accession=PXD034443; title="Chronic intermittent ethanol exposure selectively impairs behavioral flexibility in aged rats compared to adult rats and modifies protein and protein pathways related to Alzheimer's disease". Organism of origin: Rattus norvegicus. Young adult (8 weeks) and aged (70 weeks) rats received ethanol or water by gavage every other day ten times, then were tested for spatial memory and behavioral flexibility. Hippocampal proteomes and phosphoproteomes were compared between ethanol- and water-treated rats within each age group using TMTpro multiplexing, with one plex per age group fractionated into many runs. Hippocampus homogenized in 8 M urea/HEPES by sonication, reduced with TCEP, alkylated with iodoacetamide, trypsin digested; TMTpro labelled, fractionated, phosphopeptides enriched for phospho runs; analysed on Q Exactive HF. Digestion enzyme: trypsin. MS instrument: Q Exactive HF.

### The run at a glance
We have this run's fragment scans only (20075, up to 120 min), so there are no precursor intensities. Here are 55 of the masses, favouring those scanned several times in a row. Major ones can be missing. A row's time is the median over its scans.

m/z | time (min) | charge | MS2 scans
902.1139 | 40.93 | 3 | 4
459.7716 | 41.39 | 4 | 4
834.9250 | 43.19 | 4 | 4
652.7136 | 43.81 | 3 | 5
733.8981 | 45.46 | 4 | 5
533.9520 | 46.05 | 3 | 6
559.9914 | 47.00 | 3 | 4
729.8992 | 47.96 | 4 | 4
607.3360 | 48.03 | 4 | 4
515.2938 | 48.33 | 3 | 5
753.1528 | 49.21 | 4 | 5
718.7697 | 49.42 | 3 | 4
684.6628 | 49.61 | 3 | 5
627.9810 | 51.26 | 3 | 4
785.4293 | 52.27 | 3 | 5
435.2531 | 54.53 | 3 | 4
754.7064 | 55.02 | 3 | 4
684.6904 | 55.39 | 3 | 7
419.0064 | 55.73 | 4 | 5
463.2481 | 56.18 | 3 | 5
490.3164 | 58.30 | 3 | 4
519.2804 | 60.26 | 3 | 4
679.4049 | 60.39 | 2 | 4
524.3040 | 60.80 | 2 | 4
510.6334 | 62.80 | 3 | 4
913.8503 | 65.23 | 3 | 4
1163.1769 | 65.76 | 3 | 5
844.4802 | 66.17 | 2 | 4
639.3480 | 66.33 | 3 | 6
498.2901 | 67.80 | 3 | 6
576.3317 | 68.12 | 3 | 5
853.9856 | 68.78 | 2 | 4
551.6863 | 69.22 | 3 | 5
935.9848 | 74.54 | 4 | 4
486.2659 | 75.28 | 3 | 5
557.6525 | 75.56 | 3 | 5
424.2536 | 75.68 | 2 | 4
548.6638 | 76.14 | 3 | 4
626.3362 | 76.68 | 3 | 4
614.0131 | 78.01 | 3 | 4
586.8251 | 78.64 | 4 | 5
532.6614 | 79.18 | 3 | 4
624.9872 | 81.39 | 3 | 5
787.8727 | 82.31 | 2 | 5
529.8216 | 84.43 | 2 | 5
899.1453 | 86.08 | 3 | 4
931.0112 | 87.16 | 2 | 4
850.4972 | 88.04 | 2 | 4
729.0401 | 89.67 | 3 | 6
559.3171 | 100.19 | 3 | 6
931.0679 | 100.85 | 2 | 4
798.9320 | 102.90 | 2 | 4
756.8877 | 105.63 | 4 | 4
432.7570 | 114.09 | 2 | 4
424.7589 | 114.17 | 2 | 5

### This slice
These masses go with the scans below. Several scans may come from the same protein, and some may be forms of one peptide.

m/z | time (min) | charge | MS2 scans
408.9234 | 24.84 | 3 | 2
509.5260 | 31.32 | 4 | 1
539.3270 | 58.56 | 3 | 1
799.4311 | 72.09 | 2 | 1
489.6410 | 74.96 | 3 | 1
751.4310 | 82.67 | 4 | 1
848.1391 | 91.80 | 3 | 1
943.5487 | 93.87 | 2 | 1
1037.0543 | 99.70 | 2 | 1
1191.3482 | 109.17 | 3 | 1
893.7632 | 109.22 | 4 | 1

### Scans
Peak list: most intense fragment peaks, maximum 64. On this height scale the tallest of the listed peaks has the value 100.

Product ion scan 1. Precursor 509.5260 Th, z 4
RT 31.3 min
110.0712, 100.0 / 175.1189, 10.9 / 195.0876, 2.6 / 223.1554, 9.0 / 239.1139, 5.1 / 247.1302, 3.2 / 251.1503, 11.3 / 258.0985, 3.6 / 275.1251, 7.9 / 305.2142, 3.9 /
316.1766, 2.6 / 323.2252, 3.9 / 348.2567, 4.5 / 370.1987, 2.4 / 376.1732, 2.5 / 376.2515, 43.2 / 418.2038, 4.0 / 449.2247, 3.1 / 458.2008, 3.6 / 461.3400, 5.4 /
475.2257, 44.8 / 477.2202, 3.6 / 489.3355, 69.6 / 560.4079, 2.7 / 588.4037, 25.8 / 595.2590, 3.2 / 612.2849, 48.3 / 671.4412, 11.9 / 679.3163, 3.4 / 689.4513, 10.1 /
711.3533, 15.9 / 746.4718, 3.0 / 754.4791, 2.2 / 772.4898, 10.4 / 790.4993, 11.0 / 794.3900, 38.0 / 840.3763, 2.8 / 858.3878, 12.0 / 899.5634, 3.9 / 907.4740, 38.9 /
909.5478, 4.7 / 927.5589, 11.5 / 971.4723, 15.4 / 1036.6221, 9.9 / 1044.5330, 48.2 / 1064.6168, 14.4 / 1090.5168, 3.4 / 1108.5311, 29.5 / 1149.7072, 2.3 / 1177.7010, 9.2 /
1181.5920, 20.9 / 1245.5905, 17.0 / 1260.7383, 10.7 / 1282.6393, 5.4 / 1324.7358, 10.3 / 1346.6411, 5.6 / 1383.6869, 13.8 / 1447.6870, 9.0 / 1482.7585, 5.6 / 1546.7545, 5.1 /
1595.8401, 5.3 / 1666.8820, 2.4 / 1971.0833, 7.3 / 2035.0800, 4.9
Peak assignments: {"175.1189": "y1", "418.2038": "y3", "475.2257": "y4", "612.2849": "y5", "711.3533": "y6", "858.3878": "y7", "971.4723": "y8", "1108.5311": "y9", "1245.5905": "y10", "1346.6411": "y11", "1447.6870": "y12", "1546.7545": "y13", "376.2515": "b1", "489.3355": "b2", "588.4037": "b3", "689.4513": "b4", "790.4993": "b5", "927.5589": "b6", "1064.6168": "b7", "1177.7010": "b8", "1324.7358": "b9", "458.2008": "y4-NH3", "595.2590": "y5-NH3", "794.3900": "y7-CH4SO", "840.3763": "y7-H2O", "907.4740": "y8-CH4SO", "1044.5330": "y9-CH4SO", "1090.5168": "y9-H2O", "1181.5920": "y10-CH4SO", "1282.6393": "y11-CH4SO", "1383.6869": "y12-CH4SO", "1482.7585": "y13-CH4SO", "1595.8401": "y14-CH4SO", "671.4412": "b4-H2O", "772.4898": "b5-H2O", "909.5478": "b6-H2O", "1260.7383": "b9-CH4SO", "348.2567": "a1", "461.3400": "a2", "560.4079": "a3", "899.5634": "a6", "1036.6221": "a7", "1149.7072": "a8", "2035.0800": "parent", "195.0876": "HG internal", "223.1554": "HL-CO internal", "239.1139": "TH internal", "247.1302": "HH-CO internal", "251.1503": "HL internal", "275.1251": "HH internal", "376.1732": "THH internal", "477.2202": "TTHH internal", "110.0712": "immonium H", "305.2142": "tag ion"}
Possible identities:
- (+304.21)-ALVTTHHLM(+15.99)VHGNER (0.99)

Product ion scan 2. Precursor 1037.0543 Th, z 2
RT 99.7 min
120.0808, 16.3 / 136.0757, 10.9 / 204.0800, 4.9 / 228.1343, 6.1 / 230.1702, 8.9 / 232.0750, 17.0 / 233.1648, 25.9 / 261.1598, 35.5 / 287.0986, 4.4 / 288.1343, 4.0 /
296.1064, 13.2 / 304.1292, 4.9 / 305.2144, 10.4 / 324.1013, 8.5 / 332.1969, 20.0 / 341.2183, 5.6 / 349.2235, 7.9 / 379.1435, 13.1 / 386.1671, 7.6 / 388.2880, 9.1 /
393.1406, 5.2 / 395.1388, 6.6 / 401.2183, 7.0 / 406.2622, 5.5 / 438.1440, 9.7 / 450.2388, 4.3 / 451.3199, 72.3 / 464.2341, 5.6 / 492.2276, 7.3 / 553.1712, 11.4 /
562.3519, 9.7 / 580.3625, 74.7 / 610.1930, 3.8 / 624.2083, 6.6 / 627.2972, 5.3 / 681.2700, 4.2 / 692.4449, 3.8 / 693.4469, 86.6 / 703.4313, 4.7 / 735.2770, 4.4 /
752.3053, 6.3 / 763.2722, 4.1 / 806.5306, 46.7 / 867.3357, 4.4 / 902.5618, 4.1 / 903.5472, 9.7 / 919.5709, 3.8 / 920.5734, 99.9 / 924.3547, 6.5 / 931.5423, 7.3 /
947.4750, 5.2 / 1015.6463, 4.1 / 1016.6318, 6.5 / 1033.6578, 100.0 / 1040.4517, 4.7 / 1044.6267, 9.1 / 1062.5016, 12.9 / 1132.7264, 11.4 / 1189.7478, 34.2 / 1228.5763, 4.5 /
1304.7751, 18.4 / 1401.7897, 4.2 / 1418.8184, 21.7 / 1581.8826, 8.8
Peak assignments: {"451.3199": "y1", "580.3625": "y2", "693.4469": "y3", "806.5306": "y4", "920.5734": "y5", "1033.6578": "y6", "1132.7264": "y7", "1189.7478": "y8", "1304.7751": "y9", "1418.8184": "y10", "1581.8826": "y11", "261.1598": "b2", "332.1969": "b3", "492.2276": "b4", "1040.4517": "b9", "562.3519": "y2-H2O", "902.5618": "y5-H2O", "903.5472": "y5-NH3", "1015.6463": "y6-H2O", "1016.6318": "y6-NH3", "1401.7897": "y10-NH3", "752.3053": "b6-NH3", "867.3357": "b7-NH3", "924.3547": "b8-NH3", "233.1648": "a2", "464.2341": "a4", "204.0800": "AC(+57.02)-CO internal", "228.1343": "IN internal", "232.0750": "AC(+57.02) internal", "287.0986": "NDG internal", "296.1064": "C(+57.02)Y-CO internal", "324.1013": "C(+57.02)Y internal", "341.2183": "INL internal", "379.1435": "FAC(+57.02) internal", "386.1671": "NDGV internal", "393.1406": "YND internal", "395.1388": "AC(+57.02)Y internal", "438.1440": "C(+57.02)YN internal", "553.1712": "C(+57.02)YND internal", "120.0808": "immonium F", "136.0757": "immonium Y", "305.2144": "tag ion"}
Possible identities:
- LFAC(+57.02)YNDGVINLLEK(+304.21) (0.99)

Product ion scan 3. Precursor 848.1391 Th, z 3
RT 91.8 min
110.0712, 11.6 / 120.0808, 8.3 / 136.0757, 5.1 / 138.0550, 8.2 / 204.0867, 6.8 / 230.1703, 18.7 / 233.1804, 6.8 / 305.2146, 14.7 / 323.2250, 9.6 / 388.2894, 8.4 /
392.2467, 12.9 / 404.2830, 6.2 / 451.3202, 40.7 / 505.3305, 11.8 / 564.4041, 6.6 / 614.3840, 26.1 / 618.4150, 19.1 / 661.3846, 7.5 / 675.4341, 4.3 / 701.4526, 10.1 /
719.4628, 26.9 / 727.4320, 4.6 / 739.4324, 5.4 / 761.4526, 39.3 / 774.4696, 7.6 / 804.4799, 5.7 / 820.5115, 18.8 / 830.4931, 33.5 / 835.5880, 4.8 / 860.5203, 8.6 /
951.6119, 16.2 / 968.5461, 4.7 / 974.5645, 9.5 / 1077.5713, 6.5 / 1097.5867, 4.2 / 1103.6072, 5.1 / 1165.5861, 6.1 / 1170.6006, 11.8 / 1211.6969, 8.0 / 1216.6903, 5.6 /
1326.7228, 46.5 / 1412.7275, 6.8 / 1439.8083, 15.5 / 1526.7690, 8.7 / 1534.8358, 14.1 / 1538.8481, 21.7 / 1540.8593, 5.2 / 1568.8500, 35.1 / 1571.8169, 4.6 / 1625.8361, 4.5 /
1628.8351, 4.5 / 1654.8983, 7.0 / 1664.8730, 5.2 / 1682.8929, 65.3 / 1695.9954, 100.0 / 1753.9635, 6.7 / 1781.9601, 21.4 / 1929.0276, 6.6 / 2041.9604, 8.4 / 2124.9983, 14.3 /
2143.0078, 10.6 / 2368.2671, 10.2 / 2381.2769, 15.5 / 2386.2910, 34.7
Peak assignments: {"451.3202": "y1", "614.3840": "y2", "761.4526": "y3", "860.5203": "y4", "974.5645": "y5", "1103.6072": "y6", "1216.6903": "y7", "404.2830": "b1", "951.6119": "b3", "1211.6969": "b5", "1326.7228": "b6", "1439.8083": "b7", "1568.8500": "b8", "1682.8929": "b9", "1781.9601": "b10", "1929.0276": "b11", "1664.8730": "b9-H2O", "1540.8593": "a8", "1654.8983": "a9", "1753.9635": "a10", "120.0808": "immonium F", "136.0757": "immonium Y", "305.2146": "tag ion"}
Possible identities:
- (+304.21)-VK(+304.21)DMEDLENVFYK(+304.21) (0.99)

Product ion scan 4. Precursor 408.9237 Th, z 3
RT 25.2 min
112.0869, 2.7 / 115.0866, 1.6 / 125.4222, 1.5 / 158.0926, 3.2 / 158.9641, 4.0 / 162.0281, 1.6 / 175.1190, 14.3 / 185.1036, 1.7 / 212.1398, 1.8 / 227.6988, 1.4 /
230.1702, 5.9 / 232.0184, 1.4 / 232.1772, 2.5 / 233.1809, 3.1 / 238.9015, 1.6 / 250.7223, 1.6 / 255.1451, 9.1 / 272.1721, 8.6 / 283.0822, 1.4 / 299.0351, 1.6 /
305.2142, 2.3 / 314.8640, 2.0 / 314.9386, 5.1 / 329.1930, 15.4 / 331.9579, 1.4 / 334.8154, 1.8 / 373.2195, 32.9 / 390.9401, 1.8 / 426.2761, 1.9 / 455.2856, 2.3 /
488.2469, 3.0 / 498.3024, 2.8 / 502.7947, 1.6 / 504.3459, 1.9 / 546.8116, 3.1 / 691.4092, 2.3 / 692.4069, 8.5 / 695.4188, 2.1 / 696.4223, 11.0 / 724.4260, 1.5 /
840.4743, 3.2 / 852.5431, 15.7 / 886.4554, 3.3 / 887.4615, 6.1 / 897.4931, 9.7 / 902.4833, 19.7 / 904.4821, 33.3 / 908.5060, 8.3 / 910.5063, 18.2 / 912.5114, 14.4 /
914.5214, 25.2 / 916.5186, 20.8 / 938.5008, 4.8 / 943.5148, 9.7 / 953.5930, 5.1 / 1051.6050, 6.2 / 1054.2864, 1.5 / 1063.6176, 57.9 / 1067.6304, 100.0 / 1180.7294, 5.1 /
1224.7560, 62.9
Peak assignments: no assignments
Possible identities: no confident match

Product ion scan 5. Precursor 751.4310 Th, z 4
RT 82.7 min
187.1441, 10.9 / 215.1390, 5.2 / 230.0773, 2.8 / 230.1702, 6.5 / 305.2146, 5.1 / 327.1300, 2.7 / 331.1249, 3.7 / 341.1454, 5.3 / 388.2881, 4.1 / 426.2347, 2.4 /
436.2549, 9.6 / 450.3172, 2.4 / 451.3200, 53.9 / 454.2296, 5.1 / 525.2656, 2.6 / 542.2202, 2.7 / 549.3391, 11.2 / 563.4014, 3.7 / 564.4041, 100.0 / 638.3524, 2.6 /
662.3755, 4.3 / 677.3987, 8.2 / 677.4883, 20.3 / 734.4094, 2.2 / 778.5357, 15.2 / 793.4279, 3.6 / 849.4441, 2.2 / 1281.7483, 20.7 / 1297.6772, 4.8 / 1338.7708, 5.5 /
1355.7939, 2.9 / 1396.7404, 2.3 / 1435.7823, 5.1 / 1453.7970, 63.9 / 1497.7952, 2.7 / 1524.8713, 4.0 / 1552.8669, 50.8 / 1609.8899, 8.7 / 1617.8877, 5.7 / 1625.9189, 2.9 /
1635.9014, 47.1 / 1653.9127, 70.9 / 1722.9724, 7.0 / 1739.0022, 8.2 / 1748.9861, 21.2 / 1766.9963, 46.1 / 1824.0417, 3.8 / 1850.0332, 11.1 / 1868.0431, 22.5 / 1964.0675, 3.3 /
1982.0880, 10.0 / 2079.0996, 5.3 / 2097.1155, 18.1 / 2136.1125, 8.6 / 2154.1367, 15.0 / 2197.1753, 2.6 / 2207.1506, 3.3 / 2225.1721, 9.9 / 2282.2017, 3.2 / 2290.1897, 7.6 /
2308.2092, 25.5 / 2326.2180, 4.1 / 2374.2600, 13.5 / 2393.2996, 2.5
Peak assignments: {"451.3200": "y1", "564.4041": "y2", "677.4883": "y3", "778.5357": "y4", "436.2549": "b1", "549.3391": "b2", "677.3987": "b3", "849.4441": "b5", "1281.7483": "b6", "1338.7708": "b7", "1453.7970": "b8", "1552.8669": "b9", "1653.9127": "b10", "1766.9963": "b11", "1868.0431": "b12", "1982.0880": "b13", "2097.1155": "b14", "2154.1367": "b15", "2225.1721": "b16", "2326.2180": "b17", "1435.7823": "b8-H2O", "1635.9014": "b10-H2O", "1748.9861": "b11-H2O", "1850.0332": "b12-H2O", "1964.0675": "b13-H2O", "2079.0996": "b14-H2O", "2136.1125": "b15-H2O", "2207.1506": "b16-H2O", "2308.2092": "b17-H2O", "1524.8713": "a9", "1625.9189": "a10", "1739.0022": "a11", "2197.1753": "a16", "187.1441": "TI-CO internal", "215.1390": "TI internal", "230.0773": "ND internal", "331.1249": "TND internal", "662.3755": "DGK(+304.21)G internal", "305.2146": "tag ion"}
Possible identities:
- (+304.21)-MIQDGK(+304.21)GDVTITNDGATILK(+304.21) (0.99)

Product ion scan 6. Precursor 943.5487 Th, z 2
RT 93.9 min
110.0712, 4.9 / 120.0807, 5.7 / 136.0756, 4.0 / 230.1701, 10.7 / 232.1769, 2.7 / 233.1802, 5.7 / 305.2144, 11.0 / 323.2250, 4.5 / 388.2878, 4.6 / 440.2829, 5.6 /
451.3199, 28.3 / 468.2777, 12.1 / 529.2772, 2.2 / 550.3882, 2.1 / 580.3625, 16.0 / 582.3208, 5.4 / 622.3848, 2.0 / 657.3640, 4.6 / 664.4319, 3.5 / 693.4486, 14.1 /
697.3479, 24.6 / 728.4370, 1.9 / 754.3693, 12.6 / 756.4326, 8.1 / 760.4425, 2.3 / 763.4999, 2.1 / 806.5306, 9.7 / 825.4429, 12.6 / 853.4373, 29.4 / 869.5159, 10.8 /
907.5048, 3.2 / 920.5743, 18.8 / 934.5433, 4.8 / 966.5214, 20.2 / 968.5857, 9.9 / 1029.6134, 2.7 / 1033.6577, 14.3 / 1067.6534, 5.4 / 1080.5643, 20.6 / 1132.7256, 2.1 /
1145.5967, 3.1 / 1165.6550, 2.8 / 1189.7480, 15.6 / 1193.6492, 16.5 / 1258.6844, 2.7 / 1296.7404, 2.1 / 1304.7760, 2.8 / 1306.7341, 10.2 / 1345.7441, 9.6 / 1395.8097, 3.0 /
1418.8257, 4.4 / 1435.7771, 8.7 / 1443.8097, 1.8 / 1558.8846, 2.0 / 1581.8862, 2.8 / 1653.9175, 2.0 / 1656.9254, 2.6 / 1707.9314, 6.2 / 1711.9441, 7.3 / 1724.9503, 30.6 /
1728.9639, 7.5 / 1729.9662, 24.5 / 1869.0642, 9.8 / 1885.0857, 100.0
Relative to scan 2, this peptide measures about 187.01 Da lighter. Recurring here: scan 2's y3, y4, y5, y6, y7, y8, y9 and y10. Shifted by that mass: scan 2's b9 to 853.4373 (b5 here).
Peak assignments: {"451.3199": "y1", "580.3625": "y2", "693.4486": "y3", "806.5306": "y4", "920.5743": "y5", "1033.6577": "y6", "1132.7256": "y7", "1189.7480": "y8", "1304.7760": "y9", "1418.8257": "y10", "468.2777": "b1", "582.3208": "b2", "697.3479": "b3", "754.3693": "b4", "853.4373": "b5", "966.5214": "b6", "1080.5643": "b7", "1193.6492": "b8", "1306.7341": "b9", "1435.7771": "b10", "440.2829": "a1", "825.4429": "a5", "1165.6550": "a8", "934.5433": "parent-H2O^2+", "136.0756": "immonium Y", "305.2144": "tag ion"}
Possible identities:
- (+304.21)-YNDGVINLLEK(+304.21) (0.99)

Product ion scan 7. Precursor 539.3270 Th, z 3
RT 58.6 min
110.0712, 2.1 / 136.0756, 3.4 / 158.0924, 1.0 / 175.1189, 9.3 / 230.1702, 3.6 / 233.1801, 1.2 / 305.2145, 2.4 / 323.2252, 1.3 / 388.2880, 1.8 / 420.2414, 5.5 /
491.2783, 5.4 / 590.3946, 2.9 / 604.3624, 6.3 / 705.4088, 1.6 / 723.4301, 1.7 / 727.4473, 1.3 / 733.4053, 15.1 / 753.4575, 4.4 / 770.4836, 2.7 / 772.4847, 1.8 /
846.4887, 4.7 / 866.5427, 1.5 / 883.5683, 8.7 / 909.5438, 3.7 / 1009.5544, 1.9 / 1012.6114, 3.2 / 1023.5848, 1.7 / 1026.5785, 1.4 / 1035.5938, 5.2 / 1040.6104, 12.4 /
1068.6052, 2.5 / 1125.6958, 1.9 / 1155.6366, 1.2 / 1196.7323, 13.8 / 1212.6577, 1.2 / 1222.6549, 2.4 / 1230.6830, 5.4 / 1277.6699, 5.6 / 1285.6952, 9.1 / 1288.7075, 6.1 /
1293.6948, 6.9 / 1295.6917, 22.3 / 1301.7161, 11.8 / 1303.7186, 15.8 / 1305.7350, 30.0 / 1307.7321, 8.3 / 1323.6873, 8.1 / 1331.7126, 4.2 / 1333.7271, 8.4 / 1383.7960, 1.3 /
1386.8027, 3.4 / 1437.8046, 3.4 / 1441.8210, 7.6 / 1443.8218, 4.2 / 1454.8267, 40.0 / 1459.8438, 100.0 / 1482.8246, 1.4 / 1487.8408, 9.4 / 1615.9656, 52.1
Peak assignments: {"175.1189": "y1", "770.4836": "y3", "883.5683": "y4", "1012.6114": "y5", "1125.6958": "y6", "1196.7323": "y7", "420.2414": "b1", "491.2783": "b2", "604.3624": "b3", "733.4053": "b4", "846.4887": "b5", "1009.5544": "b6", "158.0924": "y1-NH3", "590.3946": "y2-NH3", "753.4575": "y3-NH3", "866.5427": "y4-NH3", "705.4088": "a4", "1615.9656": "parent", "136.0756": "immonium Y", "305.2145": "tag ion"}
Possible identities:
- (+304.21)-DALEIYK(+304.21)R (0.98)

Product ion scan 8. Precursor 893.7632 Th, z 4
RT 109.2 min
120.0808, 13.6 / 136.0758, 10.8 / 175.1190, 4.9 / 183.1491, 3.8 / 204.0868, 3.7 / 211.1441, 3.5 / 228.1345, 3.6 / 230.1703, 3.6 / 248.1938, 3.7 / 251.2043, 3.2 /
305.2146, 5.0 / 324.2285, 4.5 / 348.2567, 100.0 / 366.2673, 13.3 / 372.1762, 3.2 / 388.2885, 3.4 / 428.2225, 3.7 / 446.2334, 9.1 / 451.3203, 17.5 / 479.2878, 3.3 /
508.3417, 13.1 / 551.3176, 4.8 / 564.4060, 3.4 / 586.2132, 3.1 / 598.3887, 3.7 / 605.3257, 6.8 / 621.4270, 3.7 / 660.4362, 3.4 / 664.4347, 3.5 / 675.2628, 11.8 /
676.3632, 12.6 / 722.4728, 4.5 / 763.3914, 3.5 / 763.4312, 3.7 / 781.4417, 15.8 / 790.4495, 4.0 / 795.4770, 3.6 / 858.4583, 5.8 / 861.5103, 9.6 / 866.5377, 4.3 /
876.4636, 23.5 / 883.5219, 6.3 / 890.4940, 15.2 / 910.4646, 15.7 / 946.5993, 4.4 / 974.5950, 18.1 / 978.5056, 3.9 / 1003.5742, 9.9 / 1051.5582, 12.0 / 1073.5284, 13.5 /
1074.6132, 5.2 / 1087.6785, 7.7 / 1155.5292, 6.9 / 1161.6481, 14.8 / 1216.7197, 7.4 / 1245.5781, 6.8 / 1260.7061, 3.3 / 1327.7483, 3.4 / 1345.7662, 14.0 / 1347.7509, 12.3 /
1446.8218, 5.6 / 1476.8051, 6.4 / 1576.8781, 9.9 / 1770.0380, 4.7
Peak assignments: {"175.1190": "y1", "605.3257": "y5", "676.3632": "y6", "890.4940": "y8", "1003.5742": "y9", "1074.6132": "y10", "1161.6481": "y11", "1260.7061": "y12", "1347.7509": "y13", "1446.8218": "y14", "1770.0380": "y17", "660.4362": "b4", "861.5103": "b6", "974.5950": "b7", "1087.6785": "b8", "1216.7197": "b9", "1345.7662": "b10", "1476.8051": "b11", "479.2878": "b7-NH3^2+", "1327.7483": "b10-H2O", "946.5993": "a7", "228.1345": "GGI internal", "324.2285": "PLL internal", "372.1762": "LEE internal", "305.2146": "tag ion"}
Possible identities:
- K(+304.21)GGISNILEEMVVQPLLVSVSALTLATETVR (0.95)

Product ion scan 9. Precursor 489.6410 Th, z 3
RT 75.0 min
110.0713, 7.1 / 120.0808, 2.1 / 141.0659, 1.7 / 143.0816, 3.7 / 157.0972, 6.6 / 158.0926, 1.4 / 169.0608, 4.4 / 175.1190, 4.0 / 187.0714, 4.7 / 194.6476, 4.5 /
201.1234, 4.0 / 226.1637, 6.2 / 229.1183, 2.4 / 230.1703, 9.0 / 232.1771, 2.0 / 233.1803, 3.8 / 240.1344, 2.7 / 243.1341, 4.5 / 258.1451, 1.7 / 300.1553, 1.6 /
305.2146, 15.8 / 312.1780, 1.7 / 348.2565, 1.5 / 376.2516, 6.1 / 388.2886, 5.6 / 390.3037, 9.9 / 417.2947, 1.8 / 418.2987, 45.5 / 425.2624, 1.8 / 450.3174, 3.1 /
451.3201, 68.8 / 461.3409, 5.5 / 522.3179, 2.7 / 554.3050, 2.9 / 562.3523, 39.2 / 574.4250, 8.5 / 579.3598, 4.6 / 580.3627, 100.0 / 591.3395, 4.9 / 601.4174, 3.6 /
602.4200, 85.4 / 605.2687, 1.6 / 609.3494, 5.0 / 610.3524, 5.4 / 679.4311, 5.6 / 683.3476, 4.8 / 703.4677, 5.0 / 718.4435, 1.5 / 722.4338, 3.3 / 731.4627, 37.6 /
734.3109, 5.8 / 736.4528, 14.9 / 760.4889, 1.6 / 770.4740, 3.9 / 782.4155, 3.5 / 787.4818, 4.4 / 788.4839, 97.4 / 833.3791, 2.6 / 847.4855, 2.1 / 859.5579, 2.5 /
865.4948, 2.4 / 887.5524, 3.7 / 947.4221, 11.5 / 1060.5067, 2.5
Peak assignments: {"451.3201": "y1", "226.1637": "y1^2+", "580.3627": "y2", "679.4311": "y3", "736.4528": "y4", "865.4948": "y5", "418.2987": "b1", "602.4200": "b3", "731.4627": "b4", "788.4839": "b5", "887.5524": "b6", "562.3523": "y2-H2O", "718.4435": "y4-H2O", "847.4855": "y5-H2O", "770.4740": "b5-H2O", "390.3037": "a1", "461.3409": "a2", "574.4250": "a3", "703.4677": "a4", "760.4889": "a5", "859.5579": "a6", "157.0972": "GV internal", "169.0608": "EG-H2O internal", "187.0714": "EG internal", "201.1234": "VE-CO internal", "229.1183": "VE internal", "243.1341": "LE internal", "300.1553": "LEG internal", "305.2146": "tag ion"}
Possible identities:
- (+304.21)-LALEGVEK(+304.21) (0.99)

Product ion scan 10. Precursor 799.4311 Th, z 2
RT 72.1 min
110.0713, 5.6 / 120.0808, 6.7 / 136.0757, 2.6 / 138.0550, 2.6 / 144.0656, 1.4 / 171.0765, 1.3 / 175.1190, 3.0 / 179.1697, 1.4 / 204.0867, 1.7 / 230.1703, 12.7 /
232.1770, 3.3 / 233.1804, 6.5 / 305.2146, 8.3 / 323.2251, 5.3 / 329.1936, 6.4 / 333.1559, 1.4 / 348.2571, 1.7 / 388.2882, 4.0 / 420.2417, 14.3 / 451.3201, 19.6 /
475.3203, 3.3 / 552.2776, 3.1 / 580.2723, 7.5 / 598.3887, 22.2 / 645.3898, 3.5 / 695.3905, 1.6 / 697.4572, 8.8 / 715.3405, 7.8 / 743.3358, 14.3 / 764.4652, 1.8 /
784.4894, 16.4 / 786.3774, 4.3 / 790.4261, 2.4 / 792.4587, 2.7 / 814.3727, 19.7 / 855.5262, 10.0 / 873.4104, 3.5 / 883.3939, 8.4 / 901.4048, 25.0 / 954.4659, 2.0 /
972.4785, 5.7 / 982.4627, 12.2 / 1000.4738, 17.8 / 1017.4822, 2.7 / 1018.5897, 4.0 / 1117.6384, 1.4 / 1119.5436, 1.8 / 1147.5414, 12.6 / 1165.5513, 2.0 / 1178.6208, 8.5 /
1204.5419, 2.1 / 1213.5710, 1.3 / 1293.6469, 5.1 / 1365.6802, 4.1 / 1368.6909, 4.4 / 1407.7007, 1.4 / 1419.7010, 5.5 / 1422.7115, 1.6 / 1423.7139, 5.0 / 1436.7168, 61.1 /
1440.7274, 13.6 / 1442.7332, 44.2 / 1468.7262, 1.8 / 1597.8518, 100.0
Peak assignments: {"451.3201": "y1", "598.3887": "y2", "697.4572": "y3", "784.4894": "y4", "855.5262": "y5", "1018.5897": "y6", "1178.6208": "y7", "420.2417": "b1", "580.2723": "b2", "743.3358": "b3", "814.3727": "b4", "901.4048": "b5", "1000.4738": "b6", "1147.5414": "b7", "883.3939": "b5-H2O", "982.4627": "b6-H2O", "552.2776": "a2", "715.3405": "a3", "786.3774": "a4", "873.4104": "a5", "972.4785": "a6", "1119.5436": "a7", "790.4261": "parent-H2O^2+", "1597.8518": "parent", "120.0808": "immonium F", "136.0757": "immonium Y", "305.2146": "tag ion"}
Possible identities:
- (+304.21)-DC(+57.02)YASVFK(+304.21) (0.99)

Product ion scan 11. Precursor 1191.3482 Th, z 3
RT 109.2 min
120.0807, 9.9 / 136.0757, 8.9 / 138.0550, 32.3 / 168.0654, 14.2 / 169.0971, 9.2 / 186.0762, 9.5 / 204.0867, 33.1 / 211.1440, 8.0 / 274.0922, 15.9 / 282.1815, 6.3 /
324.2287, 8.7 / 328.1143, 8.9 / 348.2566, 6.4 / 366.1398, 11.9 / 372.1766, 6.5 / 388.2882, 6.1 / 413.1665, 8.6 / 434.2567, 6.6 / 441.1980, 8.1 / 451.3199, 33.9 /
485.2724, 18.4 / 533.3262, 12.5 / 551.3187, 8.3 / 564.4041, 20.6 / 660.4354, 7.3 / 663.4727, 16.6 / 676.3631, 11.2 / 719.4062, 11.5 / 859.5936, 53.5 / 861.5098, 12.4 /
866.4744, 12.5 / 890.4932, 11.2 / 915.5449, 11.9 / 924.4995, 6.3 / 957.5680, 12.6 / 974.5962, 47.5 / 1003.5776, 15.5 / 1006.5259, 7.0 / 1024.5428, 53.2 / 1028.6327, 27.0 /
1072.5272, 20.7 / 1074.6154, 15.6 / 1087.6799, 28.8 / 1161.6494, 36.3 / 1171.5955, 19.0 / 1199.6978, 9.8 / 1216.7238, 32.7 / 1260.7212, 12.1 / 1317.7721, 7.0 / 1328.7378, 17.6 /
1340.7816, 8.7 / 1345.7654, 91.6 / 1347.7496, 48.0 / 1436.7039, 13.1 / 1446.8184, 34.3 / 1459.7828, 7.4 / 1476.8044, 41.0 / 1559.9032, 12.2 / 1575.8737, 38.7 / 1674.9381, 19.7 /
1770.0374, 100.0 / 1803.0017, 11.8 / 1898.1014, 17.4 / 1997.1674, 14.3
Same neutral mass as scan 8, at another charge and at about the same time. Recurring here: that scan's y8, y9, y10, y11, y12, y13, y14 and y17.
Peak assignments: {"676.3631": "y6", "890.4932": "y8", "1003.5776": "y9", "1074.6154": "y10", "1161.6494": "y11", "1260.7212": "y12", "1347.7496": "y13", "1446.8184": "y14", "1559.9032": "y15", "1770.0374": "y17", "1898.1014": "y18", "1997.1674": "y19", "660.4354": "b4", "861.5098": "b6", "974.5962": "b7", "1087.6799": "b8", "1216.7238": "b9", "1345.7654": "b10", "1476.8044": "b11", "1575.8737": "b12", "1674.9381": "b13", "1803.0017": "b14", "957.5680": "b7-NH3", "1199.6978": "b9-NH3", "1328.7378": "b10-NH3", "1459.7828": "b11-NH3", "1317.7721": "a10", "211.1440": "PL internal", "324.2287": "PLL internal", "372.1766": "LEE internal"}
Possible identities:
- K(+304.21)GGISNILEEMVVQPLLVSVSALTLATETVR (0.95)
- (+304.21)-KGGISNILEEMVVQPLLVSVSALTLATETVR (0.05)
Positional isomers that this scan does not fully resolve.

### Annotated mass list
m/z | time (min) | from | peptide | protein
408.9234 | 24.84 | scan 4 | unassigned | -
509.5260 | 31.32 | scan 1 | (+304.21)-ALVTTHHLM(+15.99)VHGNER | Snap91
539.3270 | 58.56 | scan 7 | (+304.21)-DALEIYK(+304.21)R | Snap91
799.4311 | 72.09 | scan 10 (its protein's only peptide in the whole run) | (+304.21)-DC(+57.02)YASVFK(+304.21) | Ctps2 (rests on one peptide)
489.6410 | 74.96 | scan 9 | (+304.21)-LALEGVEK(+304.21) | Mapre2
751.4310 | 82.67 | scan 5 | (+304.21)-MIQDGK(+304.21)GDVTITNDGATILK(+304.21) | Cct4
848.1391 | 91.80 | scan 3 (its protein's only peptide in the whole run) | (+304.21)-VK(+304.21)DMEDLENVFYK(+304.21) | Complement C2 (Q7TP05) (rests on one peptide)
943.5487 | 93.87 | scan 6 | (+304.21)-YNDGVINLLEK(+304.21) | Snap91
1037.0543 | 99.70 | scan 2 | LFAC(+57.02)YNDGVINLLEK(+304.21) | Snap91
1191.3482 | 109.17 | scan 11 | K(+304.21)GGISNILEEMVVQPLLVSVSALTLATETVR (site uncertain) | Cct4
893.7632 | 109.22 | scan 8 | K(+304.21)GGISNILEEMVVQPLLVSVSALTLATETVR | Cct4

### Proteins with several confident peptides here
- Scans 1, 2, 6 and 7: 4 peptides of Clathrin coat assembly protein AP180 (Snap91, Q05140). These scans cover residues 78-92, 207-221 and 232-239 of its 915 residues.
- Scans 5, 8 and 11: 2 peptides of T-complex protein 1 subunit delta (Cct4, Q7TPB1). These scans cover residues 60-79 and 497-527 of its 539 residues.